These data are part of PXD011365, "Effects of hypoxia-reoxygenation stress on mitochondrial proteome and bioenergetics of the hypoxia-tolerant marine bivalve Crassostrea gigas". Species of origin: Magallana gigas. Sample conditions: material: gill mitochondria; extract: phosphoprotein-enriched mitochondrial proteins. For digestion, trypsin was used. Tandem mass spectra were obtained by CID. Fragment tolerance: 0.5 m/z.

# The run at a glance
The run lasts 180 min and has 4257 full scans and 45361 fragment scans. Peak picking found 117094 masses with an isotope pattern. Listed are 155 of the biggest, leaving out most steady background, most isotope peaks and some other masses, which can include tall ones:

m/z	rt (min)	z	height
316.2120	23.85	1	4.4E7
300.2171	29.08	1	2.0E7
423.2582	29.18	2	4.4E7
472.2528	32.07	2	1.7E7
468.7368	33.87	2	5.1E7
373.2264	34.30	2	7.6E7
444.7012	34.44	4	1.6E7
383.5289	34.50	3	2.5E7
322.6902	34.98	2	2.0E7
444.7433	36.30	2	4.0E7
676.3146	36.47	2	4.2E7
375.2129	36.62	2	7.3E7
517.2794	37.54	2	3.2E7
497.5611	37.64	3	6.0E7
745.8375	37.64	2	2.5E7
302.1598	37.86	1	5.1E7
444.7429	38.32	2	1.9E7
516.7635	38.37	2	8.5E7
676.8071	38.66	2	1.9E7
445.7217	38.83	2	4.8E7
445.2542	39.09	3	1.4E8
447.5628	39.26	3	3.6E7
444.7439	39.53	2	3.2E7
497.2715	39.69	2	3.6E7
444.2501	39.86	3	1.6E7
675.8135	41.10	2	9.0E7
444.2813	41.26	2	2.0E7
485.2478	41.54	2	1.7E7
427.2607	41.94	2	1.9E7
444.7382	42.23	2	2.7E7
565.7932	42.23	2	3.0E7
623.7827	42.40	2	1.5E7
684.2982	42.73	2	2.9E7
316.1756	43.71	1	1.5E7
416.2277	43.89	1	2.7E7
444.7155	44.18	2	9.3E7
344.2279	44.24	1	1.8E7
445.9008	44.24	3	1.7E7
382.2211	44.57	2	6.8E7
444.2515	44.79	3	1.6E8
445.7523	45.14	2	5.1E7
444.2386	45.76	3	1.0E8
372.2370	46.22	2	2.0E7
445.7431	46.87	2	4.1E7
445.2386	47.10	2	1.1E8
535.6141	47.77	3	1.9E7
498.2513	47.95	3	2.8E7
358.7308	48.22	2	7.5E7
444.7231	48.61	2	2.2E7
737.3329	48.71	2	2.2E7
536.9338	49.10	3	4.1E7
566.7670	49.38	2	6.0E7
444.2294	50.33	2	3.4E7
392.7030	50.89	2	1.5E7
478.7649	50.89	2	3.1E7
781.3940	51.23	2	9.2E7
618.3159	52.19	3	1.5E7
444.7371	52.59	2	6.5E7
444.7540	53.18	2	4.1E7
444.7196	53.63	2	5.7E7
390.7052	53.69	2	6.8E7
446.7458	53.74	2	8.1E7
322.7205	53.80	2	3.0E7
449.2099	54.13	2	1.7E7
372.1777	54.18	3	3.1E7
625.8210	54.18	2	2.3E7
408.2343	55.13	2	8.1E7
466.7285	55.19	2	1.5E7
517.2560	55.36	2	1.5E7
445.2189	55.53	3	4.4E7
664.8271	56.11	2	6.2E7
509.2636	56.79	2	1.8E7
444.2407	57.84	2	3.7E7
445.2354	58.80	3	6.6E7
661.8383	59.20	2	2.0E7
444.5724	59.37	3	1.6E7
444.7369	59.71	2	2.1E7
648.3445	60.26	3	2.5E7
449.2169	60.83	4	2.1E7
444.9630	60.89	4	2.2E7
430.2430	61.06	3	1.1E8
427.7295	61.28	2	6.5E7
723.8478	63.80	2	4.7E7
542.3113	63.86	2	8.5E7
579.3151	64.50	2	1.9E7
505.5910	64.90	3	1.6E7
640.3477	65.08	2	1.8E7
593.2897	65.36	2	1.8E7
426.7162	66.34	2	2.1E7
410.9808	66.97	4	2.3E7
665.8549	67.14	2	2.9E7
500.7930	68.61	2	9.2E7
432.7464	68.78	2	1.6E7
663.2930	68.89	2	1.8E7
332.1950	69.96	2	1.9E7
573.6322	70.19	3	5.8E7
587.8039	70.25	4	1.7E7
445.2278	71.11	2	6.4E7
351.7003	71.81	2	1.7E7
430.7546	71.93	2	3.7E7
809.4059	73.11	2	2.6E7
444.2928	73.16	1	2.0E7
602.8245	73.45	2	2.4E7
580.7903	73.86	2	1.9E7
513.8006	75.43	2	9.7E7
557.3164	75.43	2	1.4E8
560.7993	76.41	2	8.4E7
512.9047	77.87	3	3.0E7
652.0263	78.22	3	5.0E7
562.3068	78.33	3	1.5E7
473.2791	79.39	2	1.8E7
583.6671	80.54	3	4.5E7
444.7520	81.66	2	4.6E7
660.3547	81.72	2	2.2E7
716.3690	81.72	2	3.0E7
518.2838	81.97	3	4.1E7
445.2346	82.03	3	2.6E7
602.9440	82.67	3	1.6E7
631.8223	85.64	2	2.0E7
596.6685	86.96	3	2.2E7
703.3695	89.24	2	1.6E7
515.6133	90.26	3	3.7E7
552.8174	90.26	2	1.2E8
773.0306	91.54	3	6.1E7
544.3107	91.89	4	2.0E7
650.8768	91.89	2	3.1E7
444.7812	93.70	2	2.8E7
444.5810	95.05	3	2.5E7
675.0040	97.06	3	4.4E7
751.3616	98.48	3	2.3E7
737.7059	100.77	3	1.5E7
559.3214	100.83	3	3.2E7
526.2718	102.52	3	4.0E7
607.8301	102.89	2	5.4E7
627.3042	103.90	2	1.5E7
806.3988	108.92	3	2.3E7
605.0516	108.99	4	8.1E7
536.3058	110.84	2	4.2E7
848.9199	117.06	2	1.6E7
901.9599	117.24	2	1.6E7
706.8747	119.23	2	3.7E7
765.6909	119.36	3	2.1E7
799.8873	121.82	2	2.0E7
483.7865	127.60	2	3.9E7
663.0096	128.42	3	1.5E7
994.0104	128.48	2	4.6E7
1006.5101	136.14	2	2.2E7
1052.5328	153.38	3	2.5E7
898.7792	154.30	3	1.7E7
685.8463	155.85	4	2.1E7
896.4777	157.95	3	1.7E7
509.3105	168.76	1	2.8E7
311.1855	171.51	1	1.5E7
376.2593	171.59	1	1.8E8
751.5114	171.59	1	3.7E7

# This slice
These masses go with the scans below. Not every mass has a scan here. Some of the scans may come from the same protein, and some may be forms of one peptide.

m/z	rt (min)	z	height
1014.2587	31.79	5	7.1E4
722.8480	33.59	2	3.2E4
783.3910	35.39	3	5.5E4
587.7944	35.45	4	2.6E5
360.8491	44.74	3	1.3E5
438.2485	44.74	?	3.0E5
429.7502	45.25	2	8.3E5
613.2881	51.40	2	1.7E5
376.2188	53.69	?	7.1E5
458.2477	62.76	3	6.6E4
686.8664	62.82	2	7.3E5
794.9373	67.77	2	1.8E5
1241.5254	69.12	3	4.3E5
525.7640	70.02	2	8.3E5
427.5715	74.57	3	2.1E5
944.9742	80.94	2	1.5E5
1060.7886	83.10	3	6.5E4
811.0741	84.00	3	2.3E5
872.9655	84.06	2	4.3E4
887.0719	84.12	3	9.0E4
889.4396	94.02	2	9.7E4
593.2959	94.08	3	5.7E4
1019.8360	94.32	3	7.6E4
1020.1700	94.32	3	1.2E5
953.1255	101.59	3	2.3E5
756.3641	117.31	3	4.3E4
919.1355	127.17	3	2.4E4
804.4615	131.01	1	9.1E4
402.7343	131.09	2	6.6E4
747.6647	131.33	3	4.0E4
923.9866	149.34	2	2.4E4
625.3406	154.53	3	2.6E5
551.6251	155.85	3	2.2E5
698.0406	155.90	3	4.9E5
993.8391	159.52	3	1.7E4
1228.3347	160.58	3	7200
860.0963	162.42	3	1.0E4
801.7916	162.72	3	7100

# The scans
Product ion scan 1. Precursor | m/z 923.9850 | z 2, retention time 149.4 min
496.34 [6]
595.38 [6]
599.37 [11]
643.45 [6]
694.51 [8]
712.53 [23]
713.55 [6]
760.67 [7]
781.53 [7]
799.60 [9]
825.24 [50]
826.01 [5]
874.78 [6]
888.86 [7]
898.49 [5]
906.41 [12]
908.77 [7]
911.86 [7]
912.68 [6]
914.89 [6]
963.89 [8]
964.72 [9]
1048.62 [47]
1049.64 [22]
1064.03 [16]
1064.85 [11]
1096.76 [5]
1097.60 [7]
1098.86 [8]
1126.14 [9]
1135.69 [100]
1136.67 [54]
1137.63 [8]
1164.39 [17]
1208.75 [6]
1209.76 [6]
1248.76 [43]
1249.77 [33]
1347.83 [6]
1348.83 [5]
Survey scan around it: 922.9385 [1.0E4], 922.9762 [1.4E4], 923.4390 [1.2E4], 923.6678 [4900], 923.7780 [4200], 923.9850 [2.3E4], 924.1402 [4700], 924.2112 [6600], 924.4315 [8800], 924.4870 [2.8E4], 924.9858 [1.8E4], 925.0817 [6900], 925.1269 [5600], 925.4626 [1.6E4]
Sequences that fit:
#1 VVEN(deam)GVISPFC(cam)DLLGVK (prob. 85%)
Labelled peaks: 1048.62 (y9) | 1135.69 (y10) | 1248.76 (y11) | 1347.83 (y12) | 760.67 (y14 2+) | 825.24 (y15 2+) | 874.78 (y16 2+) | 599.37 (b6) | 712.53 (b7) | 799.60 (b8) | 694.51 (b7-H2O) | 781.53 (b8-H2O) | 713.55 (b7 isotope) | 1049.64 (y9 isotope) | 1136.67 (y10 isotope) | 1249.77 (y11 isotope) | 1348.83 (y12 isotope)

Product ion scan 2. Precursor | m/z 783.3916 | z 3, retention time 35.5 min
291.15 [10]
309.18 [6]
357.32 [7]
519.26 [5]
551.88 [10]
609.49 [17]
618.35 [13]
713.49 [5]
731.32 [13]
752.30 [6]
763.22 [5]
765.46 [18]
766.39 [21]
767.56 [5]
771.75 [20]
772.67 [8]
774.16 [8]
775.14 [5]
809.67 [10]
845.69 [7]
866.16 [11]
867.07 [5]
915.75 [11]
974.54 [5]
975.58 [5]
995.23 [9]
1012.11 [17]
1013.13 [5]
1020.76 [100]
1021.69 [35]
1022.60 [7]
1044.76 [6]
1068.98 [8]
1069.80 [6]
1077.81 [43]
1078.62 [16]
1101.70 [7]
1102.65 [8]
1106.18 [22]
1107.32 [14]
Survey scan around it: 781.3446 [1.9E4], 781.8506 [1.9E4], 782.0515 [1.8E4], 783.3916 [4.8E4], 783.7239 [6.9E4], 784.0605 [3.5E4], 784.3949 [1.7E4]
Sequences that fit:
#1 HGNPIVLGNNDDKETQQQVNK (prob. 99%)
Labelled peaks: 974.54 (y8) | 1102.65 (y9) | 551.88 (y9 2+) | 609.49 (y10 2+) | 809.67 (y14 2+) | 866.16 (y15 2+) | 915.75 (y16 2+) | 1020.76 (y18 2+) | 1077.81 (y19 2+) | 1106.18 (y20 2+) | 309.18 (b3) | 519.26 (b5) | 618.35 (b6) | 731.32 (b7) | 752.30 (b14 2+) | 995.23 (b18 2+) | 1044.76 (b19 2+) | 1101.70 (b20 2+) | 291.15 (b3-H2O) | 713.49 (b7-H2O)

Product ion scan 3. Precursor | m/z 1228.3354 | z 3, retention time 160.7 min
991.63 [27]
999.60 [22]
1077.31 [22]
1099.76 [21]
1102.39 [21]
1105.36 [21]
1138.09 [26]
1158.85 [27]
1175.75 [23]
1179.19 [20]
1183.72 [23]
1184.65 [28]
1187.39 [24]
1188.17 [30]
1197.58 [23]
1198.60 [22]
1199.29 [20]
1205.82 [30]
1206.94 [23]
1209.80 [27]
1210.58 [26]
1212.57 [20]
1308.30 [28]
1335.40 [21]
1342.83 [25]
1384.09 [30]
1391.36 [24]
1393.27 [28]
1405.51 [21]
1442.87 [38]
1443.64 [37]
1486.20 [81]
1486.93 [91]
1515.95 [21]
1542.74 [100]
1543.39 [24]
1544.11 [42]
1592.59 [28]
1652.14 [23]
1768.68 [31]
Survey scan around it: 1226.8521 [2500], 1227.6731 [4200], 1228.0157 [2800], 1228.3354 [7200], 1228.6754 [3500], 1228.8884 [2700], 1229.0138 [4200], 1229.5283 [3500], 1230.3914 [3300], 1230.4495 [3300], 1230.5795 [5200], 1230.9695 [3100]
Sequences that fit:
#1 VVENGVISPFC(cam)DLLGVKDTQVVN(deam)VVLDGINNILK via the M+1 peak (prob. 30%)
#2 VVENGVISPFC(cam)DLLGVKDTQVVNVVLDGINN(deam)ILK via the M+1 peak (prob. 10%)
#3 VVENGVISPFC(cam)DLLGVKDTQVVNVVLDGIN(deam)NILK via the M+1 peak (prob. 10%)
#4 VVENGVISPFC(cam)DLLGVKDTQ(deam)VVNVVLDGINNILK via the M+1 peak (prob. 5%)
Labelled peaks (top candidate): 999.60 (y9) | 1197.58 (y11) | 1442.87 (y26 2+) | 1486.20 (y27 2+) | 1542.74 (y28 2+) | 1592.59 (y29 2+) | 1768.68 (b33 2+) | 1184.65 (b11-H2O)

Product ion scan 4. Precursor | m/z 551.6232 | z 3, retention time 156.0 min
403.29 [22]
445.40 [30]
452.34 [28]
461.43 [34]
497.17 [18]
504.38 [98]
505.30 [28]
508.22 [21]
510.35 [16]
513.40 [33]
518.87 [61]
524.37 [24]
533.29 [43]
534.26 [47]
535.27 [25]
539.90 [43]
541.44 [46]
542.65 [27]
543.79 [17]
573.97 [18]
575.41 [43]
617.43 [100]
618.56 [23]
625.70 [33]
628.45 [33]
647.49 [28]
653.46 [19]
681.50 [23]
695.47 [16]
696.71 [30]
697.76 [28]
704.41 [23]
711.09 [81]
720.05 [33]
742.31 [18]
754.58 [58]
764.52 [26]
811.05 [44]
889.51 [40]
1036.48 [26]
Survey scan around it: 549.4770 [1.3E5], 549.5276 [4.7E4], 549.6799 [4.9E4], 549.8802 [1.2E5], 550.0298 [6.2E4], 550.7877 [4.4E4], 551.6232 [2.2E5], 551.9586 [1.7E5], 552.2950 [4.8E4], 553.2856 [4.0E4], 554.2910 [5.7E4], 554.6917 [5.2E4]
Sequences that fit:
#1 TIDQAVNFFLTEVR (prob. 90%)
Labelled peaks: 403.29 (y3) | 504.38 (y4) | 617.43 (y5) | 764.52 (y6) | 513.40 (y8 2+) | 720.05 (y12 2+) | 628.45 (b6) | 742.31 (b7) | 889.51 (b8) | 445.40 (b8 2+) | 1036.48 (b9) | 518.87 (b9 2+) | 575.41 (b10 2+) | 653.46 (y11-H2O 2+) | 681.50 (b12-H2O 2+) | 505.30 (y4 isotope) | 618.56 (y5 isotope)

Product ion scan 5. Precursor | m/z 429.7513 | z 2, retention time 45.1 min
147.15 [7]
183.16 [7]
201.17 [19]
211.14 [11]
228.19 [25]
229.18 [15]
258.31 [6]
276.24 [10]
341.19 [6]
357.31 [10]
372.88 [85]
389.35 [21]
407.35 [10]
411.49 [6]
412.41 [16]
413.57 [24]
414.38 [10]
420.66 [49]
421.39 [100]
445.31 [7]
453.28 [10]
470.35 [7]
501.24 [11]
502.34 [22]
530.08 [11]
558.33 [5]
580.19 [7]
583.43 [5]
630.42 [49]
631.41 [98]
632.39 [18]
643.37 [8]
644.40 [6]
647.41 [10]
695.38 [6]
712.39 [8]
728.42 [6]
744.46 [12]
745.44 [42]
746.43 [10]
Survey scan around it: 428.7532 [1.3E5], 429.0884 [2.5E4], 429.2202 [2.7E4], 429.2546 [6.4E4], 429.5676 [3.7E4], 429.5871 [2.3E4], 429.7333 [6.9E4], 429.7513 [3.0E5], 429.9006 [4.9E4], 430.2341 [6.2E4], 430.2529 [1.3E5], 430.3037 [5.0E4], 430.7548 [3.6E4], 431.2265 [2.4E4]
Sequences that fit: unknown

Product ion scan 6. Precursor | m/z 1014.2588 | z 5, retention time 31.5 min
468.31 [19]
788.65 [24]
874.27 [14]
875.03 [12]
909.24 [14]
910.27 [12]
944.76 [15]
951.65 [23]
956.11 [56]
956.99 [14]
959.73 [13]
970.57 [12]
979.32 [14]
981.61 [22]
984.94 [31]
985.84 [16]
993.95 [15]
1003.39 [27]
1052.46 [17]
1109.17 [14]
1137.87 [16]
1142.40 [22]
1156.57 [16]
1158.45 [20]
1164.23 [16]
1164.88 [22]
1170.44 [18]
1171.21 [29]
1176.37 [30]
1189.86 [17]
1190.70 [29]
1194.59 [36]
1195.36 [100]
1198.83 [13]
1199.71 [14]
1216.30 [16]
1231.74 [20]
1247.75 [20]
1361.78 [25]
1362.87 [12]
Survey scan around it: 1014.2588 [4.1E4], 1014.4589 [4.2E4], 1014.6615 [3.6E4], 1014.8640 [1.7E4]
Sequences that fit: no reliable match

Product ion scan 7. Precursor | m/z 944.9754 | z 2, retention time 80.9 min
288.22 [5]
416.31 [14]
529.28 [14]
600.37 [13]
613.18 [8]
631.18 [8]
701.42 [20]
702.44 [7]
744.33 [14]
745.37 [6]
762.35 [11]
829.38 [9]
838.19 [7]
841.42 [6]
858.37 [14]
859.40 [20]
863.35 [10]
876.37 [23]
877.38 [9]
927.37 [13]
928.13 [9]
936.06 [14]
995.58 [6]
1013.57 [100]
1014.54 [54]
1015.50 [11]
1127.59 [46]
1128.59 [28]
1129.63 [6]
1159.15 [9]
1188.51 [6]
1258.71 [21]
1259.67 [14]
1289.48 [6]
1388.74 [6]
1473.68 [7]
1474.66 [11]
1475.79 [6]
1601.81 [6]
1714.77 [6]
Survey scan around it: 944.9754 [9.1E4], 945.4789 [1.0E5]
Sequences that fit: none found

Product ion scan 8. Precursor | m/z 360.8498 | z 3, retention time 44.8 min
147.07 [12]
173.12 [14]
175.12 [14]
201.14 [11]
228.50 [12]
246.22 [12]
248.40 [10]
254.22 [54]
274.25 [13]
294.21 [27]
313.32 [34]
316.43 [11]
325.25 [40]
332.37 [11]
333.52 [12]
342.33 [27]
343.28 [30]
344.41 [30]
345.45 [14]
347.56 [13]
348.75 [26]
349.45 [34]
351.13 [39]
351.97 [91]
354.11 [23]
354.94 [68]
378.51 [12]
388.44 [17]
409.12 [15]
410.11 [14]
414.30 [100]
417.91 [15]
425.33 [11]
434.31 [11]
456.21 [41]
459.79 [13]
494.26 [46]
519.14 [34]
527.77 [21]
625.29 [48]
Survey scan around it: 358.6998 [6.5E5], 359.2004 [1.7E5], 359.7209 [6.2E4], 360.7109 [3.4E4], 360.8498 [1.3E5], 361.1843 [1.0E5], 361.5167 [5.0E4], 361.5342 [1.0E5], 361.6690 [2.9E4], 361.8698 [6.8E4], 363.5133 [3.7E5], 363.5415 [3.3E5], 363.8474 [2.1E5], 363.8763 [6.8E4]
Sequences that fit:
#1 RPAMMEFAK (prob. 95%)
Labelled peaks: 147.07 (y1) | 494.26 (y4) | 625.29 (y5) | 313.32 (y5 2+) | 414.30 (y7 2+) | 254.22 (b2) | 325.25 (b3) | 456.21 (b4) | 294.21 (b5 2+) | 201.14 (y2-NH3) | 354.94 (precursor-H2O 3+)

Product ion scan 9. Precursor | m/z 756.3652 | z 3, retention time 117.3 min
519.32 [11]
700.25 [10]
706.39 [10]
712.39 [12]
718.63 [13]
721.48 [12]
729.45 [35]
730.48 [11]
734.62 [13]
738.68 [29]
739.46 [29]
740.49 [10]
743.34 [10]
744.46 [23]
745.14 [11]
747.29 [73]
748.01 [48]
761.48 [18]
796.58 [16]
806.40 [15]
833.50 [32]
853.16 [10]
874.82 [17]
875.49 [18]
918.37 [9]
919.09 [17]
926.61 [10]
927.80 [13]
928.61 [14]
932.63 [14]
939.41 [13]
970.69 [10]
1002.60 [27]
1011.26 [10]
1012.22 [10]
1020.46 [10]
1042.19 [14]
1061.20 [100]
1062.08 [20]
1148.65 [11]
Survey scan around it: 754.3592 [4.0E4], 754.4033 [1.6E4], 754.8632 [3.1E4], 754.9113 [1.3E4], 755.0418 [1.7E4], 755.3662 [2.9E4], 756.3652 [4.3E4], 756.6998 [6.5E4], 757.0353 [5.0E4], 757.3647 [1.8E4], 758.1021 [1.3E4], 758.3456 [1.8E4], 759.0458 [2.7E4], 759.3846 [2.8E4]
Sequences that fit:
#1 ALSMGDTAPFQSDIDQASSVVK (prob. 90%)
Labelled peaks: 519.32 (y5) | 833.50 (y8) | 1148.65 (y11) | 712.39 (y13 2+) | 796.58 (y15 2+) | 1042.19 (y20 2+) | 747.29 (b8) | 874.82 (b17 2+) | 918.37 (b18 2+) | 1061.20 (b21 2+) | 928.61 (y9-H2O) | 729.45 (b8-H2O) | 1002.60 (b20-H2O 2+) | 730.48 (b8-H2O isotope)

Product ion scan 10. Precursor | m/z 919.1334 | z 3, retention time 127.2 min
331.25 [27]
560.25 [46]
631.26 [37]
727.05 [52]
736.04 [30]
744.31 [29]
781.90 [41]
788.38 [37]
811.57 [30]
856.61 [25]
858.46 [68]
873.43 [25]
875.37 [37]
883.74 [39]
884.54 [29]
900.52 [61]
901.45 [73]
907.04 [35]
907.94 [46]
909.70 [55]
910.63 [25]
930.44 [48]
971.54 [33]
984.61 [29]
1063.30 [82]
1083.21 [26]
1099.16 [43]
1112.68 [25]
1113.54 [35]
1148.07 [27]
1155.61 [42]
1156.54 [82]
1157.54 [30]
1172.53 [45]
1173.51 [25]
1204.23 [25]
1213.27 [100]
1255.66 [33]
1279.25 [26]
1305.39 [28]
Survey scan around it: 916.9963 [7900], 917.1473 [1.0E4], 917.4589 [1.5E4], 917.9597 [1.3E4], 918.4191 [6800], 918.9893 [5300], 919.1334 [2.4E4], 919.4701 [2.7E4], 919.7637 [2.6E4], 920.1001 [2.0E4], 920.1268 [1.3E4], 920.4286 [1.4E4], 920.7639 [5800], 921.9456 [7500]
Sequences that fit:
#1 VAEC(cam)LSQSPAIVQSLNSLNLADNPSK (prob. 90%)
Labelled peaks: 331.25 (y3) | 560.25 (y5) | 631.26 (y6) | 744.31 (y7) | 858.46 (y8) | 971.54 (y9) | 1172.53 (y11) | 984.61 (y19 2+) | 788.38 (b7) | 875.37 (b8) | 1156.54 (b11) | 1255.66 (b12) | 736.04 (b14 2+) | 1063.30 (b20 2+) | 1213.27 (b23 2+) | 1305.39 (b25 2+) | 1083.21 (y21-H2O 2+) | 727.05 (b14-H2O 2+) | 1204.23 (b23-H2O 2+) | 1157.54 (b11 isotope) | 1173.51 (y11 isotope)

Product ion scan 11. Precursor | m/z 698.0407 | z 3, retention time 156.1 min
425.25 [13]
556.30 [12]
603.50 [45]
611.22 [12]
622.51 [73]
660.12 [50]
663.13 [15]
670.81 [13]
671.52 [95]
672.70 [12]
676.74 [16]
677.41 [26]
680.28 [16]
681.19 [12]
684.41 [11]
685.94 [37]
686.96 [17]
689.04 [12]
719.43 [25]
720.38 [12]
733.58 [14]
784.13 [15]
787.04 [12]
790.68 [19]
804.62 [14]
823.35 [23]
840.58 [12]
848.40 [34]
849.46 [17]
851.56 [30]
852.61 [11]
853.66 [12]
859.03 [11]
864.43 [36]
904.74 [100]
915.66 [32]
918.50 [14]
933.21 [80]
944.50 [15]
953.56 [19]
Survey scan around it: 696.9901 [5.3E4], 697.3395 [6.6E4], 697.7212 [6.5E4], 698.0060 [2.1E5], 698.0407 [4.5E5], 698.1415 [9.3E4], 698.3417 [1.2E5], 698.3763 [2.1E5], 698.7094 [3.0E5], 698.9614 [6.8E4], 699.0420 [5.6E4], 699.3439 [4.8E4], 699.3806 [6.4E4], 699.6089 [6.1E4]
Sequences that fit: no confident match

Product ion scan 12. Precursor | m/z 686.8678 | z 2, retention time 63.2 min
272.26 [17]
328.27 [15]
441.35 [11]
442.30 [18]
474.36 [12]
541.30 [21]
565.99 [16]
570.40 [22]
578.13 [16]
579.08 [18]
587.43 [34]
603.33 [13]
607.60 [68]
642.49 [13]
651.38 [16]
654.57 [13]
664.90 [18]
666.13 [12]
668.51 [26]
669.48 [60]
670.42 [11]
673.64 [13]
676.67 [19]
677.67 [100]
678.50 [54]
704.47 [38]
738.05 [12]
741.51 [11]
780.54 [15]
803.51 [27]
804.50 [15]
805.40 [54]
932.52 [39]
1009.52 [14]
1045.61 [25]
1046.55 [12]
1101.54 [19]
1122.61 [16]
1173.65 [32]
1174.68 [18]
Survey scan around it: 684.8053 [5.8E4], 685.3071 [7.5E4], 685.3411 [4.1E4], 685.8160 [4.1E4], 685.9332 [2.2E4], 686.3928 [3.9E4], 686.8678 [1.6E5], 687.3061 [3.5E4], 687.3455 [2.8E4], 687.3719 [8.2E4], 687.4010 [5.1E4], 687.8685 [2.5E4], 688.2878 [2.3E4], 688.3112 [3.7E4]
Sequences that fit:
#1 AQQLEVTEVEVK (prob. 99%)
Labelled peaks: 474.36 (y4) | 603.33 (y5) | 704.47 (y6) | 803.51 (y7) | 932.52 (y8) | 1045.61 (y9) | 1173.65 (y10) | 587.43 (y10 2+) | 328.27 (b3) | 441.35 (b4) | 570.40 (b5) | 669.48 (b6) | 651.38 (b6-H2O or y11 2+) | 677.67 (precursor-H2O 2+) | 670.42 (b6 isotope) | 804.50 (y7 isotope) | 1046.55 (y9 isotope) | 1174.68 (y10 isotope)

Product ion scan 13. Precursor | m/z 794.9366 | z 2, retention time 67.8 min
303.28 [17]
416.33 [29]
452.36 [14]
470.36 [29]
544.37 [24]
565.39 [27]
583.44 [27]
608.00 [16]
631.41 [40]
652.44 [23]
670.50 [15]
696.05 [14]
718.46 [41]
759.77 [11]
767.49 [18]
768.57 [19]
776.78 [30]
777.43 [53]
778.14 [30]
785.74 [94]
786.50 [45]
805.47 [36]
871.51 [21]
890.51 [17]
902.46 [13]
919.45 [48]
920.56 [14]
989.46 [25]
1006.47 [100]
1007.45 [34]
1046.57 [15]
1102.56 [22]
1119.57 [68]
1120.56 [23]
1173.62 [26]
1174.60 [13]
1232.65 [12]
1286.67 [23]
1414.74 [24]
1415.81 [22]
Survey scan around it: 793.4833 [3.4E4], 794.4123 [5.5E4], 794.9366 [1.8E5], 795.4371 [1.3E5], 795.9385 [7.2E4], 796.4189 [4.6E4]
Sequences that fit:
#1 LATAILSNSSSQLQR (prob. 99%)
Labelled peaks: 303.28 (y2) | 416.33 (y3) | 544.37 (y4) | 631.41 (y5) | 718.46 (y6) | 805.47 (y7) | 919.45 (y8) | 1006.47 (y9) | 1119.57 (y10) | 1232.65 (y11) | 470.36 (b5) | 583.44 (b6) | 670.50 (b7) | 871.51 (b9) | 1173.62 (b12) | 1414.74 (b14) | 902.46 (y8-NH3) | 989.46 (y9-NH3) | 1102.56 (y10-NH3) | 608.00 (y11-H2O 2+) | 452.36 (b5-H2O) | 565.39 (b6-H2O) | 767.49 (b8-NH3) | 652.44 (b7-H2O or y12 2+) | 1286.67 (b13 or y12-NH3) | 785.74 (precursor-H2O 2+) | 920.56 (y8 isotope) | 1007.45 (y9 isotope) | 1120.56 (y10 isotope) | 1174.60 (b12 isotope) | 1415.81 (b14 isotope)

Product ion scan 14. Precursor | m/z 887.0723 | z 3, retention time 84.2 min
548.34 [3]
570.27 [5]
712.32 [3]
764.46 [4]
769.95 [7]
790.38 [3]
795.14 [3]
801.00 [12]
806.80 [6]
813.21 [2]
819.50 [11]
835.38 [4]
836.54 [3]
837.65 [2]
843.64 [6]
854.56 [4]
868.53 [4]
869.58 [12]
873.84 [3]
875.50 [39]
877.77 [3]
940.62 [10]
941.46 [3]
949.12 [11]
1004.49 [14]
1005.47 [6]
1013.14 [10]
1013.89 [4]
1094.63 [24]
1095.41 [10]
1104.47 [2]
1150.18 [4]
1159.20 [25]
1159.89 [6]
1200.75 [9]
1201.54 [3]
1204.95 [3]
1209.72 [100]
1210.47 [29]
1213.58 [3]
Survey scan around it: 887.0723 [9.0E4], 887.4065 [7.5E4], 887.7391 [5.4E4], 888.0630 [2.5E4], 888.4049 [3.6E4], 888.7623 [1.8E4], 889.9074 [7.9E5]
Sequences that fit:
#1 LQTEYQQMVDDSSEAVATDKGESK (prob. 99%)
Labelled peaks: 548.34 (y5) | 764.46 (y7) | 835.38 (y8) | 712.32 (y14 2+) | 769.95 (y15 2+) | 819.50 (y16 2+) | 949.12 (y18 2+) | 1013.14 (y19 2+) | 1094.63 (y20 2+) | 1159.20 (y21 2+) | 1209.72 (y22 2+) | 1213.58 (b22 2+) | 1200.75 (y22-H2O 2+) | 1104.47 (b9-NH3) | 801.00 (y22-H2O 3+ or y22-NH3 3+) | 1004.49 (b8-H2O or y19-NH3 2+)

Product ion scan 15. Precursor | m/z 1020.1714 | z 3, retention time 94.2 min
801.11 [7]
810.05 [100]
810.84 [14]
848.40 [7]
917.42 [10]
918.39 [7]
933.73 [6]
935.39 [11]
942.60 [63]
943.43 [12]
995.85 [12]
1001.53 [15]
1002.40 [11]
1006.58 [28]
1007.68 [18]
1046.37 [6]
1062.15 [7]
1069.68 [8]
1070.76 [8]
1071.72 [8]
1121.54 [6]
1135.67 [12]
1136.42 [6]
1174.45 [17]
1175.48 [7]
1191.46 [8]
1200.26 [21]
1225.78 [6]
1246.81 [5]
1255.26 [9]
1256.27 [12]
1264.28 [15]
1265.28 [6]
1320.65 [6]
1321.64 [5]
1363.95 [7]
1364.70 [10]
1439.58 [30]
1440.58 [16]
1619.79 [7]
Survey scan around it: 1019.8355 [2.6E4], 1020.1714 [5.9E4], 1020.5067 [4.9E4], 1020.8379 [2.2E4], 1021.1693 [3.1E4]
Sequences that fit:
#1 ASTASLQEEEKPPAPPMTASVSSIVDEGTK via the M+1 peak (prob. 90%)
Labelled peaks: 848.40 (y8) | 935.39 (y9) | 1121.54 (y11) | 810.05 (y16 2+) | 942.60 (y19 2+) | 1006.58 (y20 2+) | 1135.67 (y22 2+) | 1200.26 (y23 2+) | 1264.28 (y24 2+) | 1320.65 (y25 2+) | 1046.37 (b10) | 1174.45 (b11) | 1439.58 (b14) | 917.42 (b9 or y9-H2O) | 1255.26 (b25 2+ or y24-H2O 2+) | 1440.58 (b14 isotope)

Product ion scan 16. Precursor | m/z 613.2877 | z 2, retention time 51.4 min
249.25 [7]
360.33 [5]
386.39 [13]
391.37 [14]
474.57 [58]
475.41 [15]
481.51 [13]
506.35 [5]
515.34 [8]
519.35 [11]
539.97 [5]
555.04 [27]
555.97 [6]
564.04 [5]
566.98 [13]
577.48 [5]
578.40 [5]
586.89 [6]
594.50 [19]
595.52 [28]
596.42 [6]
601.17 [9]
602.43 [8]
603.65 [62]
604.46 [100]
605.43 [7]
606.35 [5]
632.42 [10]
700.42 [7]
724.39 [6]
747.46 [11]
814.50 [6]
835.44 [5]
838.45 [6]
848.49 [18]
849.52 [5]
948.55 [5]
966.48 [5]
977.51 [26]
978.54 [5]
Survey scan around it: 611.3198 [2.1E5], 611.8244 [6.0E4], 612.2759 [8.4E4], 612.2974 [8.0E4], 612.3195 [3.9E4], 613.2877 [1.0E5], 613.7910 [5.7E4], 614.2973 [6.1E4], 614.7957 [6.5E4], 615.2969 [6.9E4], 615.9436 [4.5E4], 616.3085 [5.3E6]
Sequences that fit:
#1 FTETDLQSER (prob. 99%)
Labelled peaks: 391.37 (y3) | 519.35 (y4) | 632.42 (y5) | 747.46 (y6) | 848.49 (y7) | 977.51 (y8) | 539.97 (y9 2+) | 249.25 (b2) | 835.44 (b7) | 360.33 (b3-H2O) | 604.46 (precursor-H2O 2+) | 849.52 (y7 isotope) | 978.54 (y8 isotope)

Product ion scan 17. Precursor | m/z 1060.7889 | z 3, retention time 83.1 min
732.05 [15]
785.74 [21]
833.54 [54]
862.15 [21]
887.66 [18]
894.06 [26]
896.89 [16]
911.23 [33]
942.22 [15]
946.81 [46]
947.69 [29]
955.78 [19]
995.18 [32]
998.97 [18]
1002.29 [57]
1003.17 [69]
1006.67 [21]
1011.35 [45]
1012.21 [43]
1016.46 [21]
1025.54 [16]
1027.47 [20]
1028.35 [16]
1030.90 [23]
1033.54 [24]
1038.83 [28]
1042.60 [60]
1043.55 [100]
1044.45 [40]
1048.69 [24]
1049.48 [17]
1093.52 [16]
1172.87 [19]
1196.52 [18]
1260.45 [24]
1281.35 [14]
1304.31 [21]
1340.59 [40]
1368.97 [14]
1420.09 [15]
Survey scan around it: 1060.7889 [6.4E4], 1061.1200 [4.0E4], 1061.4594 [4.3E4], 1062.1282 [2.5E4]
Sequences that fit: none found

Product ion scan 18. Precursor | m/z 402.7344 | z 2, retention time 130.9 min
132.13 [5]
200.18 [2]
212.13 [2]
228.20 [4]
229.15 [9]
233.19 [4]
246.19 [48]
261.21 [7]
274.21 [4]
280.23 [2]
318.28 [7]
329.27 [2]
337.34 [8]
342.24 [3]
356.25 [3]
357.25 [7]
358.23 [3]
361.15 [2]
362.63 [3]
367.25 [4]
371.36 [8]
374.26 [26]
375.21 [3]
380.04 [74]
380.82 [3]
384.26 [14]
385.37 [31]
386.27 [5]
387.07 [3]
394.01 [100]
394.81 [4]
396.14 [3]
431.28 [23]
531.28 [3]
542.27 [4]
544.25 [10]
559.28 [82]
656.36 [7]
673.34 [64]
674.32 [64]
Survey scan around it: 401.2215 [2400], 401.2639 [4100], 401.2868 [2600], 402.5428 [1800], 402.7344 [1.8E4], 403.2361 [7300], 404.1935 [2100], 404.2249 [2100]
Sequences that fit:
#1 LFGLQNL (prob. 90%)
#2 IFGIQNI (prob. 5%)
Labelled peaks (top candidate): 132.13 (y1) | 246.19 (y2) | 374.26 (y3) | 544.25 (y5) | 261.21 (b2) | 318.28 (b3) | 431.28 (b4) | 559.28 (b5) | 673.34 (b6) | 228.20 (y2-H2O) | 229.15 (y2-NH3) | 356.25 (y3-H2O) | 357.25 (y3-NH3) | 542.27 (b5-NH3) | 656.36 (b6-NH3) | 233.19 (a2) | 394.01 (precursor-H2O 2+) | 375.21 (y3 isotope)

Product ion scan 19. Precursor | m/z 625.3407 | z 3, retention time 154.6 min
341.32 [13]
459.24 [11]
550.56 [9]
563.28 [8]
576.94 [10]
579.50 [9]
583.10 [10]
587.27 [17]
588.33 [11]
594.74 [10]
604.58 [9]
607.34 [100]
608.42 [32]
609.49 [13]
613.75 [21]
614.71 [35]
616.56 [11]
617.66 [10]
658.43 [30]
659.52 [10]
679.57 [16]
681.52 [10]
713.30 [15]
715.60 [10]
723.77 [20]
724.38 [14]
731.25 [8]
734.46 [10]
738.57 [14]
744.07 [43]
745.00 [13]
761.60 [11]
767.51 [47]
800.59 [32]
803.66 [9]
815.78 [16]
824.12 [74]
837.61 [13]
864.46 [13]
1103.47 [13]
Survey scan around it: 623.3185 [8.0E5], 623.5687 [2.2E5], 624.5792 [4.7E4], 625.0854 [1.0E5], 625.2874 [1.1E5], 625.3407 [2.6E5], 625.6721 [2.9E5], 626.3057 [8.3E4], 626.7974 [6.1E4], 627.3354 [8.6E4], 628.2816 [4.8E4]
Sequences that fit:
#1 NLISVQGFEDIAQALQK (prob. 90%)
Labelled peaks: 459.24 (y4) | 587.27 (y5) | 658.43 (y6) | 723.77 (y13 2+) | 767.51 (y14 2+) | 824.12 (y15 2+) | 341.32 (b3) | 1103.47 (b10) | 744.07 (b14 2+) | 800.59 (b15 2+) | 864.46 (b16 2+) | 659.52 (y6 isotope)

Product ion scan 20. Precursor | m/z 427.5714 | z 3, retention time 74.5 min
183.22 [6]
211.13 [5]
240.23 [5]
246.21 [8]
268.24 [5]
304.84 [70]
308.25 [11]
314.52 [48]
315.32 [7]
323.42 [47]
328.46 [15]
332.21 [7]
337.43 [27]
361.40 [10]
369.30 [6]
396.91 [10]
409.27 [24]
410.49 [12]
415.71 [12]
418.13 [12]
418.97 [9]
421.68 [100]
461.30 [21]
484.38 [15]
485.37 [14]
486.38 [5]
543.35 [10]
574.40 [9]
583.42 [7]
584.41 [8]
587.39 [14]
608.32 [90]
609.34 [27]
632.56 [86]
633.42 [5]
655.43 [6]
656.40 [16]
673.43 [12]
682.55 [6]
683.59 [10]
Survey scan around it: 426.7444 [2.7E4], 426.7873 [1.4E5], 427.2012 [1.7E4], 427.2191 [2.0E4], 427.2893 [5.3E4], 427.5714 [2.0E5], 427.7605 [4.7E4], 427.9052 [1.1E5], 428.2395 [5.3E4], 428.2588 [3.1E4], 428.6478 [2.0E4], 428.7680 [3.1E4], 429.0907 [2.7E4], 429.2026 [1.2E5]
Sequences that fit:
#1 QKVFGIFENAK (prob. 90%)
Labelled peaks: 332.21 (y3) | 461.30 (y4) | 608.32 (y5) | 304.84 (y5 2+) | 361.40 (y6 2+) | 673.43 (b6) | 337.43 (b6 2+) | 240.23 (b2-NH3) | 655.43 (b6-H2O) | 421.68 (precursor-H2O 3+) | 609.34 (y5 isotope)

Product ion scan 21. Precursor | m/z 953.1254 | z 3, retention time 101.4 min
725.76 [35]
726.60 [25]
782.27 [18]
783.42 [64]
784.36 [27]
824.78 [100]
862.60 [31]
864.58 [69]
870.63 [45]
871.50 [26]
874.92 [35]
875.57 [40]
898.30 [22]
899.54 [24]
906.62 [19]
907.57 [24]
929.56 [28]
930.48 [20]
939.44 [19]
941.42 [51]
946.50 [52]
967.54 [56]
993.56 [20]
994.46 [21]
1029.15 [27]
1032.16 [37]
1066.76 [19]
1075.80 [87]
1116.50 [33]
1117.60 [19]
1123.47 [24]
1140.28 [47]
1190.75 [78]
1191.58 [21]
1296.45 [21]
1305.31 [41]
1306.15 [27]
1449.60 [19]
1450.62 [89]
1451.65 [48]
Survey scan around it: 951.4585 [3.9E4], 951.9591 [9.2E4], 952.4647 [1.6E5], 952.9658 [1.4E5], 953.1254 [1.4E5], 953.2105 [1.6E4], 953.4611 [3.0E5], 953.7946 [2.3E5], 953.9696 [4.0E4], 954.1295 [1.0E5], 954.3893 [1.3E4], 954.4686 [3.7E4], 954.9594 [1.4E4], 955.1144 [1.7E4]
Sequences that fit:
#1 TFTQTESEGQTPLHIAAVYGSYETAR (prob. 99%)
Labelled peaks: 783.42 (y7) | 946.50 (y8) | 1116.50 (y10) | 824.78 (y15 2+) | 874.92 (y16 2+) | 939.44 (y17 2+) | 967.54 (y18 2+) | 1032.16 (y19 2+) | 1075.80 (y20 2+) | 1140.28 (y21 2+) | 1190.75 (y22 2+) | 1305.31 (y24 2+) | 870.63 (y24 3+) | 1029.15 (b19-H2O 2+) | 1066.76 (b20 2+ or y20-H2O 2+) | 784.36 (y7 isotope) | 1117.60 (y10 isotope)

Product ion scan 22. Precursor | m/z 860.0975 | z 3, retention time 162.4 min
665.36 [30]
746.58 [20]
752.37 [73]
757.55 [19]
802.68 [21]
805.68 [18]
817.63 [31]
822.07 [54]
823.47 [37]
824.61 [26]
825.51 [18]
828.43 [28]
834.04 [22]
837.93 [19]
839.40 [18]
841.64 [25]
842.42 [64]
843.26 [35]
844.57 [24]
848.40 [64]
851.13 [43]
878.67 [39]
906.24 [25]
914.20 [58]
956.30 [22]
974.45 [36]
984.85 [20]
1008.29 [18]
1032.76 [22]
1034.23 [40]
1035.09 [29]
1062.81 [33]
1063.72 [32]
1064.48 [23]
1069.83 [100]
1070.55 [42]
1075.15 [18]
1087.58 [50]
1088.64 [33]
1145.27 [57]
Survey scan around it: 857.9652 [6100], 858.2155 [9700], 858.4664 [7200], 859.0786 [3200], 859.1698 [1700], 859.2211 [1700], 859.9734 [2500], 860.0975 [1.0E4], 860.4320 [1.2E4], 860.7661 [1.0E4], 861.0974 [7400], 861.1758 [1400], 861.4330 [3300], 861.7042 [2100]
Sequences that fit:
#1 QLMEELTELPVMVELASDFLDR (prob. 60%)
Labelled peaks: 665.36 (y5) | 752.37 (y6) | 823.47 (y7) | 746.58 (y13 2+) | 1087.58 (b9) | 757.55 (b13 2+) | 822.07 (b14 2+) | 878.67 (b15 2+) | 914.20 (b16 2+) | 1145.27 (b20 2+) | 828.43 (b7-NH3) | 974.45 (b8 or y17 2+)

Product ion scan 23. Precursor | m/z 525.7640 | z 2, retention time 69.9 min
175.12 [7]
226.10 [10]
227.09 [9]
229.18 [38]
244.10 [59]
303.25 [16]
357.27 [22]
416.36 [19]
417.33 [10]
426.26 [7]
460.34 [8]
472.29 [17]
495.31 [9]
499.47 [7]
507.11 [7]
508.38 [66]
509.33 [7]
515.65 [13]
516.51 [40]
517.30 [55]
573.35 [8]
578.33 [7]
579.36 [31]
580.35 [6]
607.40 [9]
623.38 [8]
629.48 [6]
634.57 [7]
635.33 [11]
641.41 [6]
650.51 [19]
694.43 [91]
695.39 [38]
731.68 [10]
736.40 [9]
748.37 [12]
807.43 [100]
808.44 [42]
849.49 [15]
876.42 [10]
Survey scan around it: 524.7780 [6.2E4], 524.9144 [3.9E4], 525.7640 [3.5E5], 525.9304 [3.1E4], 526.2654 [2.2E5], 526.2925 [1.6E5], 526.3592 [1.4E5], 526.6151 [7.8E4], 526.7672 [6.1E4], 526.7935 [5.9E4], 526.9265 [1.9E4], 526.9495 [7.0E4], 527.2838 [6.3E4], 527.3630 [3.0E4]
Sequences that fit:
#1 DQLDYLQR (prob. 99%)
Labelled peaks: 175.12 (y1) | 303.25 (y2) | 416.36 (y3) | 579.36 (y4) | 694.43 (y5) | 807.43 (y6) | 244.10 (b2) | 357.27 (b3) | 472.29 (b4) | 635.33 (b5) | 748.37 (b6) | 876.42 (b7) | 226.10 (b2-H2O) | 516.51 (precursor-H2O 2+) | 580.35 (y4 isotope) | 695.39 (y5 isotope) | 808.44 (y6 isotope)

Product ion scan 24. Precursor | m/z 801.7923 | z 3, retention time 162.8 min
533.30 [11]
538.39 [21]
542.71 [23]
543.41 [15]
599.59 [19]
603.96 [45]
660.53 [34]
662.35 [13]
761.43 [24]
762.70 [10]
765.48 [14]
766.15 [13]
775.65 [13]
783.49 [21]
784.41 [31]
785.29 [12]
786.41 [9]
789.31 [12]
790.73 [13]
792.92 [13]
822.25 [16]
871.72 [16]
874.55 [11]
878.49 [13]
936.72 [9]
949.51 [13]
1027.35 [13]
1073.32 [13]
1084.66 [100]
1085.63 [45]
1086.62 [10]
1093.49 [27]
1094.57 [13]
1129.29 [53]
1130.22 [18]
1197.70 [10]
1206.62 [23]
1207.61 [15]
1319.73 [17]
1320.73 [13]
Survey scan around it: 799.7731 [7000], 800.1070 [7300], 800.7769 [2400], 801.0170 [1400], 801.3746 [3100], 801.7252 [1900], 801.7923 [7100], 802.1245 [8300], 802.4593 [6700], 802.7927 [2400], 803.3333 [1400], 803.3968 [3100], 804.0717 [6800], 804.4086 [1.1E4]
Sequences that fit:
#1 NPPIDDLIASGILPILVEC(cam)LLK (prob. 90%)
Labelled peaks: 533.30 (y4) | 662.35 (y5) | 761.43 (y6) | 874.55 (y7) | 1084.66 (y9) | 1197.70 (y10) | 599.59 (y10 2+) | 878.49 (b8) | 949.51 (b9) | 1093.49 (b11) | 1206.62 (b12) | 603.96 (b12 2+) | 1319.73 (b13) | 660.53 (b13 2+) | 822.25 (b16 2+) | 871.72 (b17 2+) | 1129.29 (b21 2+) | 538.39 (b11-H2O 2+) | 765.48 (b7 or b15 2+) | 1085.63 (y9 isotope) | 1094.57 (b11 isotope) | 1207.61 (b12 isotope) | 1320.73 (b13 isotope)

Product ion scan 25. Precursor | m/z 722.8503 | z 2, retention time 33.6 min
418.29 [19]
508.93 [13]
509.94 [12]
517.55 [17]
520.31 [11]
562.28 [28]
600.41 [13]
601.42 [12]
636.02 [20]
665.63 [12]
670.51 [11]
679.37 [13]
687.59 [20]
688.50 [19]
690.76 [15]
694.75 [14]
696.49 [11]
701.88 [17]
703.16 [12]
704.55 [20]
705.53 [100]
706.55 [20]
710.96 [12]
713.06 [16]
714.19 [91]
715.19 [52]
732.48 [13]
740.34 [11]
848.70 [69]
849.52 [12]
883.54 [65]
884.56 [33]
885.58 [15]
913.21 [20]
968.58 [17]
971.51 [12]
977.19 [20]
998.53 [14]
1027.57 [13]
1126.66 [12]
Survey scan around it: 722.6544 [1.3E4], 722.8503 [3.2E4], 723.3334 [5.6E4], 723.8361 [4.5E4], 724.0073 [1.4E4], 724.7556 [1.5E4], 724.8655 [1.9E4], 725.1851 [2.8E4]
Sequences that fit:
#1 SSASNDPAPTVVDGK (prob. 99%)
Labelled peaks: 418.29 (y4) | 883.54 (y9) | 998.53 (y10) | 636.02 (y13 2+) | 679.37 (y14 2+) | 562.28 (b6) | 1027.57 (b11) | 1126.66 (b12) | 600.41 (y6-H2O or y12 2+) | 714.19 (precursor-H2O 2+) | 884.56 (y9 isotope)

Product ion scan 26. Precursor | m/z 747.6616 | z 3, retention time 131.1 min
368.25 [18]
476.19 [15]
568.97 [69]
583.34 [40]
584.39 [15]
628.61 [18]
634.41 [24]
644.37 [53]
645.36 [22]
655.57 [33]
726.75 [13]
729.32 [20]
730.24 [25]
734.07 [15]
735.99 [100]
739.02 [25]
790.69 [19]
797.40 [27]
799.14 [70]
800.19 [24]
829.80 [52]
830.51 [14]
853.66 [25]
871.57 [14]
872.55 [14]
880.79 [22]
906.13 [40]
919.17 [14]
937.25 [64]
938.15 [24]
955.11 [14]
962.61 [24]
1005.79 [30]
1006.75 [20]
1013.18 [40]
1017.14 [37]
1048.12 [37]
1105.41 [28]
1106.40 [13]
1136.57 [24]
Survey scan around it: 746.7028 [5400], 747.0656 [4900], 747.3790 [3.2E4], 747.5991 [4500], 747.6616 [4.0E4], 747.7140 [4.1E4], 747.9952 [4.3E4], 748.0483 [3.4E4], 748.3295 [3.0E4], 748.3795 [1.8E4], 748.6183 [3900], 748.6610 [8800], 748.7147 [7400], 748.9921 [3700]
Sequences that fit:
#1 LC(cam)SDPNC(cam)EEPEIYGMLWK (prob. 60%)
Labelled peaks: 634.41 (y5) | 797.40 (y6) | 1136.57 (y9) | 568.97 (y9 2+) | 476.19 (b4) | 1105.41 (b9) | 955.11 (b16 2+) | 1048.12 (b17 2+) | 1106.40 (b9 isotope)

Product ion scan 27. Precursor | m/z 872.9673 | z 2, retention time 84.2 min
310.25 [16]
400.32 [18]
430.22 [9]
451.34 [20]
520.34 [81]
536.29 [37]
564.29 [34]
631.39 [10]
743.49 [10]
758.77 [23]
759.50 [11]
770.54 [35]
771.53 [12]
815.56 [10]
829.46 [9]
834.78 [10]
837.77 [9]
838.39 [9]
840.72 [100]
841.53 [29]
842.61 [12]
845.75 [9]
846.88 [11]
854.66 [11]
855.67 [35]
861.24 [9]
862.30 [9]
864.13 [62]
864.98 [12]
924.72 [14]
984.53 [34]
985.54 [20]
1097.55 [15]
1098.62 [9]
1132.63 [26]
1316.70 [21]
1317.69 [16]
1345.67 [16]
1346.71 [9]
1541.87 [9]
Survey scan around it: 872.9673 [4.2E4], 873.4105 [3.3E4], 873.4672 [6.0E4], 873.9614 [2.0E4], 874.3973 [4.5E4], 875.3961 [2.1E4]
Sequences that fit:
#1 MSLTSGAITLNQQPVGK (prob. 90%)
Labelled peaks: 400.32 (y4) | 770.54 (y7) | 984.53 (y9) | 1097.55 (y10) | 520.34 (b5) | 862.30 (b9) | 1345.67 (b13) | 1541.87 (b15) | 743.49 (b8-H2O) | 864.13 (precursor-H2O 2+) | 771.53 (y7 isotope) | 985.54 (y9 isotope) | 1098.62 (y10 isotope) | 1346.71 (b13 isotope)

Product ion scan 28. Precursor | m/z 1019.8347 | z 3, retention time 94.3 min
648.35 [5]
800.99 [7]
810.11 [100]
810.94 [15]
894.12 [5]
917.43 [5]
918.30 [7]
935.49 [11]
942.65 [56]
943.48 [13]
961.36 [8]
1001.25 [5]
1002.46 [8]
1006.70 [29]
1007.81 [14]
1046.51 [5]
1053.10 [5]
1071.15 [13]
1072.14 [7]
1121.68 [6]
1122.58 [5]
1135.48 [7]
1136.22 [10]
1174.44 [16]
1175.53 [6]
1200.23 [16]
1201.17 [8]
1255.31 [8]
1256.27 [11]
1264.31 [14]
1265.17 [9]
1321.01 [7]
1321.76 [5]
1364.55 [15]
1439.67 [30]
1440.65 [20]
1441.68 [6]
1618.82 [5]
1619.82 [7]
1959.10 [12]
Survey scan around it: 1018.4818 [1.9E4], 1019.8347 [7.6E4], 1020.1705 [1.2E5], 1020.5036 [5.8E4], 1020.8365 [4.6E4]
Sequences that fit:
#1 ASTASLQEEEKPPAPPMTASVSSIVDEGTK (prob. 90%)
Labelled peaks: 648.35 (y6) | 935.49 (y9) | 1121.68 (y11) | 1618.82 (y16) | 810.11 (y16 2+) | 894.12 (y18 2+) | 942.65 (y19 2+) | 1006.70 (y20 2+) | 1071.15 (y21 2+) | 1135.48 (y22 2+) | 1200.23 (y23 2+) | 1264.31 (y24 2+) | 1321.01 (y25 2+) | 1364.55 (y26 2+) | 1046.51 (b10) | 1174.44 (b11) | 1439.67 (b14) | 918.30 (y9-NH3) | 800.99 (y16-H2O 2+) | 961.36 (y28-H2O 3+) | 1053.10 (b21-H2O 2+) | 1122.58 (y11 isotope) | 1440.65 (b14 isotope)

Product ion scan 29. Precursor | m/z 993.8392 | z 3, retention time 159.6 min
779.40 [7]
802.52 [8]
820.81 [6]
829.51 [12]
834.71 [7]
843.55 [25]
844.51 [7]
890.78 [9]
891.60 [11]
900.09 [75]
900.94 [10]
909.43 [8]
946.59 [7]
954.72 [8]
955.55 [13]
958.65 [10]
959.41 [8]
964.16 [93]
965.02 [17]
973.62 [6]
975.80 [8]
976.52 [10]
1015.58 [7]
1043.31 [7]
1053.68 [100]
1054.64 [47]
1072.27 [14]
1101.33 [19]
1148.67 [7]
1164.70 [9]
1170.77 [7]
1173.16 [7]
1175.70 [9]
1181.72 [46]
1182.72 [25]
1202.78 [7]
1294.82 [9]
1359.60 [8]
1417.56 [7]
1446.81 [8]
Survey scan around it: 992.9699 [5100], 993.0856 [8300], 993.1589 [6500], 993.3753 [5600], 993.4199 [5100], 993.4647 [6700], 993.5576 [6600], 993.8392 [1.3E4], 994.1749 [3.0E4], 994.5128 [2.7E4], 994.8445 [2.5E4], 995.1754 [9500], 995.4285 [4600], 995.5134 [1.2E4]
Sequences that fit:
#1 DFDSWQPIHAAAC(cam)WLQPEILEILVK (prob. 90%)
Labelled peaks: 1053.68 (y9) | 1181.72 (y10) | 1294.82 (y11) | 1101.33 (y19 2+) | 1359.60 (y23 2+) | 779.40 (b6) | 843.55 (b14 2+) | 900.09 (b15 2+) | 964.16 (b16 2+) | 1417.56 (b24 2+) | 1164.70 (y10-NH3) | 1054.64 (y9 isotope) | 1182.72 (y10 isotope)

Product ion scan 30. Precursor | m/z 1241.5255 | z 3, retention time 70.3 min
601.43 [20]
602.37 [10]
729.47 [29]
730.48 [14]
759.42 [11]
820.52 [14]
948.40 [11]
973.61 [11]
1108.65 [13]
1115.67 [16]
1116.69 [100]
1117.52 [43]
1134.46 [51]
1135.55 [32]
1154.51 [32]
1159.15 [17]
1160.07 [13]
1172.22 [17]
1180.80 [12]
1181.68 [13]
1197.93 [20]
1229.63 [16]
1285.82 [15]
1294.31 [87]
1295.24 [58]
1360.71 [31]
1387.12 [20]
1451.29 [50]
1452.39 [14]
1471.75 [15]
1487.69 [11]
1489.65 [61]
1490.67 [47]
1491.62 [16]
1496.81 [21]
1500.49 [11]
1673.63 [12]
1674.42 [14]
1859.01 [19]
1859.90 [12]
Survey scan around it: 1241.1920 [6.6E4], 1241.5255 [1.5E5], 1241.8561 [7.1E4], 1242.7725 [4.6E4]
Sequences that fit: no confident match

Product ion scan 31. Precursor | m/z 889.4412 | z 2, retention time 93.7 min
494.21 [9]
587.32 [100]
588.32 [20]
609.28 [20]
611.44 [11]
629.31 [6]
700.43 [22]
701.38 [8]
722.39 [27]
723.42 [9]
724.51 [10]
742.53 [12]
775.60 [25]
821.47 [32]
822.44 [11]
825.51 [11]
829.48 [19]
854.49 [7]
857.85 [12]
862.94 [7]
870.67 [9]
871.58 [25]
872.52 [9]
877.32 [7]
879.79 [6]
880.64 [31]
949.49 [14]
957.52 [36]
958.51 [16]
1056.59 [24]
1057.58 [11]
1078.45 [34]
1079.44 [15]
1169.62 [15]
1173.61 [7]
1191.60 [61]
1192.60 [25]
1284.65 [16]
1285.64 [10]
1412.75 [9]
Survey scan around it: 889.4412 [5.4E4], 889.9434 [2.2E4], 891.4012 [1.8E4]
Sequences that fit:
#1 (ac)-ADHQDLVQEIPSVER (prob. 99%)
Labelled peaks: 587.32 (y5) | 700.43 (y6) | 829.48 (y7) | 957.52 (y8) | 1056.59 (y9) | 1169.62 (y10) | 1284.65 (y11) | 1412.75 (y12) | 775.60 (y13 2+) | 494.21 (b4) | 609.28 (b5) | 722.39 (b6) | 821.47 (b7) | 949.49 (b8) | 1078.45 (b9) | 1191.60 (b10) | 1173.61 (b10-H2O) | 880.64 (precursor-H2O 2+) | 588.32 (y5 isotope) | 701.38 (y6 isotope) | 723.42 (b6 isotope) | 822.44 (b7 isotope) | 958.51 (y8 isotope) | 1057.58 (y9 isotope) | 1079.44 (b9 isotope) | 1192.60 (b10 isotope) | 1285.64 (y11 isotope)

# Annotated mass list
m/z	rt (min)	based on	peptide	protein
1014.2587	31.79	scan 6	no label	-
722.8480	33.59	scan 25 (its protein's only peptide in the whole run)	SSASNDPAPTVVDGK	Laccase-6 (K1PU89) (rests on one peptide)
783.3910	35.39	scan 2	HGNPIVLGNNDDKETQQQVNK	glutamine--fructose-6-phosphate transaminase (isomerizing) (K1QYG7)
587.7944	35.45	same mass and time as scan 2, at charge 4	HGNPIVLGNNDDKETQQQVNK	glutamine--fructose-6-phosphate transaminase (isomerizing) (K1QYG7)
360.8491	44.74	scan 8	RPAMMEFAK	RING-type E3 ubiquitin transferase (A0A8W8KD57)
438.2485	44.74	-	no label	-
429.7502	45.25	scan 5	no label	-
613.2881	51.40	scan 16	FTETDLQSER	Protein FAM73B (A0A8W8KT91)
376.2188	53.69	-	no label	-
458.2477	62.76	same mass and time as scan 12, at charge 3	AQQLEVTEVEVK	Kinesin-like protein (A0A8W8M462)
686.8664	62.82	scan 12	AQQLEVTEVEVK	Kinesin-like protein (A0A8W8M462)
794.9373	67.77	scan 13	LATAILSNSSSQLQR	Leucine-rich repeat-containing protein 16A (K1QCS7)
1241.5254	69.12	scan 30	no label	-
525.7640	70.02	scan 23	DQLDYLQR	Tetraspanin (A0A8W8I208)
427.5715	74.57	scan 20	QKVFGIFENAK	RING-type E3 ubiquitin transferase (A0A8W8KD57)
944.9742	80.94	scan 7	no label	-
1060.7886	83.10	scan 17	no label	-
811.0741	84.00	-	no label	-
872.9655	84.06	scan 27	MSLTSGAITLNQQPVGK	ABC transporter G family member 22 (K1RBZ3)
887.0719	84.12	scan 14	LQTEYQQMVDDSSEAVATDKGESK	ODAD1 central coiled coil region domain-containing protein (K1PIB2)
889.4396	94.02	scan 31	(ac)-ADHQDLVQEIPSVER	Protein phosphatase 1 regulatory inhibitor subunit 16B (A0A8W8JN53)
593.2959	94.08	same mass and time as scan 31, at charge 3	(ac)-ADHQDLVQEIPSVER	Protein phosphatase 1 regulatory inhibitor subunit 16B (A0A8W8JN53)
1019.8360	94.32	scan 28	ASTASLQEEEKPPAPPMTASVSSIVDEGTK	Kinesin-like protein (A0A8W8M462)
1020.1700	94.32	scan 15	ASTASLQEEEKPPAPPMTASVSSIVDEGTK via the M+1 peak	Kinesin-like protein (A0A8W8M462)
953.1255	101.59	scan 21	TFTQTESEGQTPLHIAAVYGSYETAR	RING-type E3 ubiquitin transferase (A0A8W8KD57)
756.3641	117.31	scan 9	ALSMGDTAPFQSDIDQASSVVK	Leucine-rich repeat-containing protein 16A (K1QCS7)
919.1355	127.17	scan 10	VAEC(cam)LSQSPAIVQSLNSLNLADNPSK	Leucine-rich repeat-containing protein 16A (K1QCS7)
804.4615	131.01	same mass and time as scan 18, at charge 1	LFGLQNL	Trimethyllysine dioxygenase, mitochondrial (A0A8W8IM70)
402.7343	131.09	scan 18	LFGLQNL	Trimethyllysine dioxygenase, mitochondrial (A0A8W8IM70)
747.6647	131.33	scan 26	LC(cam)SDPNC(cam)EEPEIYGMLWK (uncertain)	RING-type E3 ubiquitin transferase (A0A8W8KD57), if the peptide is right
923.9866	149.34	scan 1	VVEN(deam)GVISPFC(cam)DLLGVK	Importin subunit alpha (A0A8W8IEY9)
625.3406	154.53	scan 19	NLISVQGFEDIAQALQK	Leucine-rich repeat-containing protein 16A (K1QCS7)
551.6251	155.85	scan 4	TIDQAVNFFLTEVR	Large ribosomal subunit protein mL50 (K1Q9L1)
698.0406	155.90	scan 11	no label	-
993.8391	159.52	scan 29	DFDSWQPIHAAAC(cam)WLQPEILEILVK	Protein phosphatase 1 regulatory inhibitor subunit 16B (A0A8W8JN53)
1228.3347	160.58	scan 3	VVENGVISPFC(cam)DLLGVKDTQVVN(deam)VVLDGINNILK via the M+1 peak (only a guess)	Importin subunit alpha (A0A8W8IEY9), if the peptide is right
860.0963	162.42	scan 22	QLMEELTELPVMVELASDFLDR (uncertain)	glutamine--fructose-6-phosphate transaminase (isomerizing) (K1QYG7), if the peptide is right
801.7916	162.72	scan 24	NPPIDDLIASGILPILVEC(cam)LLK	Importin subunit alpha (A0A8W8IEY9)

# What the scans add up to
- Scans 1 and 24: 2 peptides of Importin subunit alpha (A0A8W8IEY9, Magallana gigas). These scans cover residues 100-121 and 416-432 of its 528 residues. Scan 3 may belong here too.
- Scans 8, 20 and 21: 3 peptides of RING-type E3 ubiquitin transferase (A0A8W8KD57, Magallana gigas). These scans cover residues 556-566, 1086-1111 and 1139-1147 of its 1263 residues. Scan 26 may belong here too.
- Scans 9, 10, 13 and 19: 4 peptides of Leucine-rich repeat-containing protein 16A (CGI_10005776, K1QCS7, Magallana gigas). These scans cover residues 315-329, 374-399, 660-676 and 755-776 of its 1659 residues.
- Scans 12, 15 and 28: 2 peptides of Kinesin-like protein (A0A8W8M462, Magallana gigas). These scans cover residues 386-415 and 608-619 of its 960 residues.
- Scans 29 and 31: 2 peptides of Protein phosphatase 1 regulatory inhibitor subunit 16B (A0A8W8JN53, Magallana gigas). These scans cover residues 2-16 and 265-289 of its 712 residues.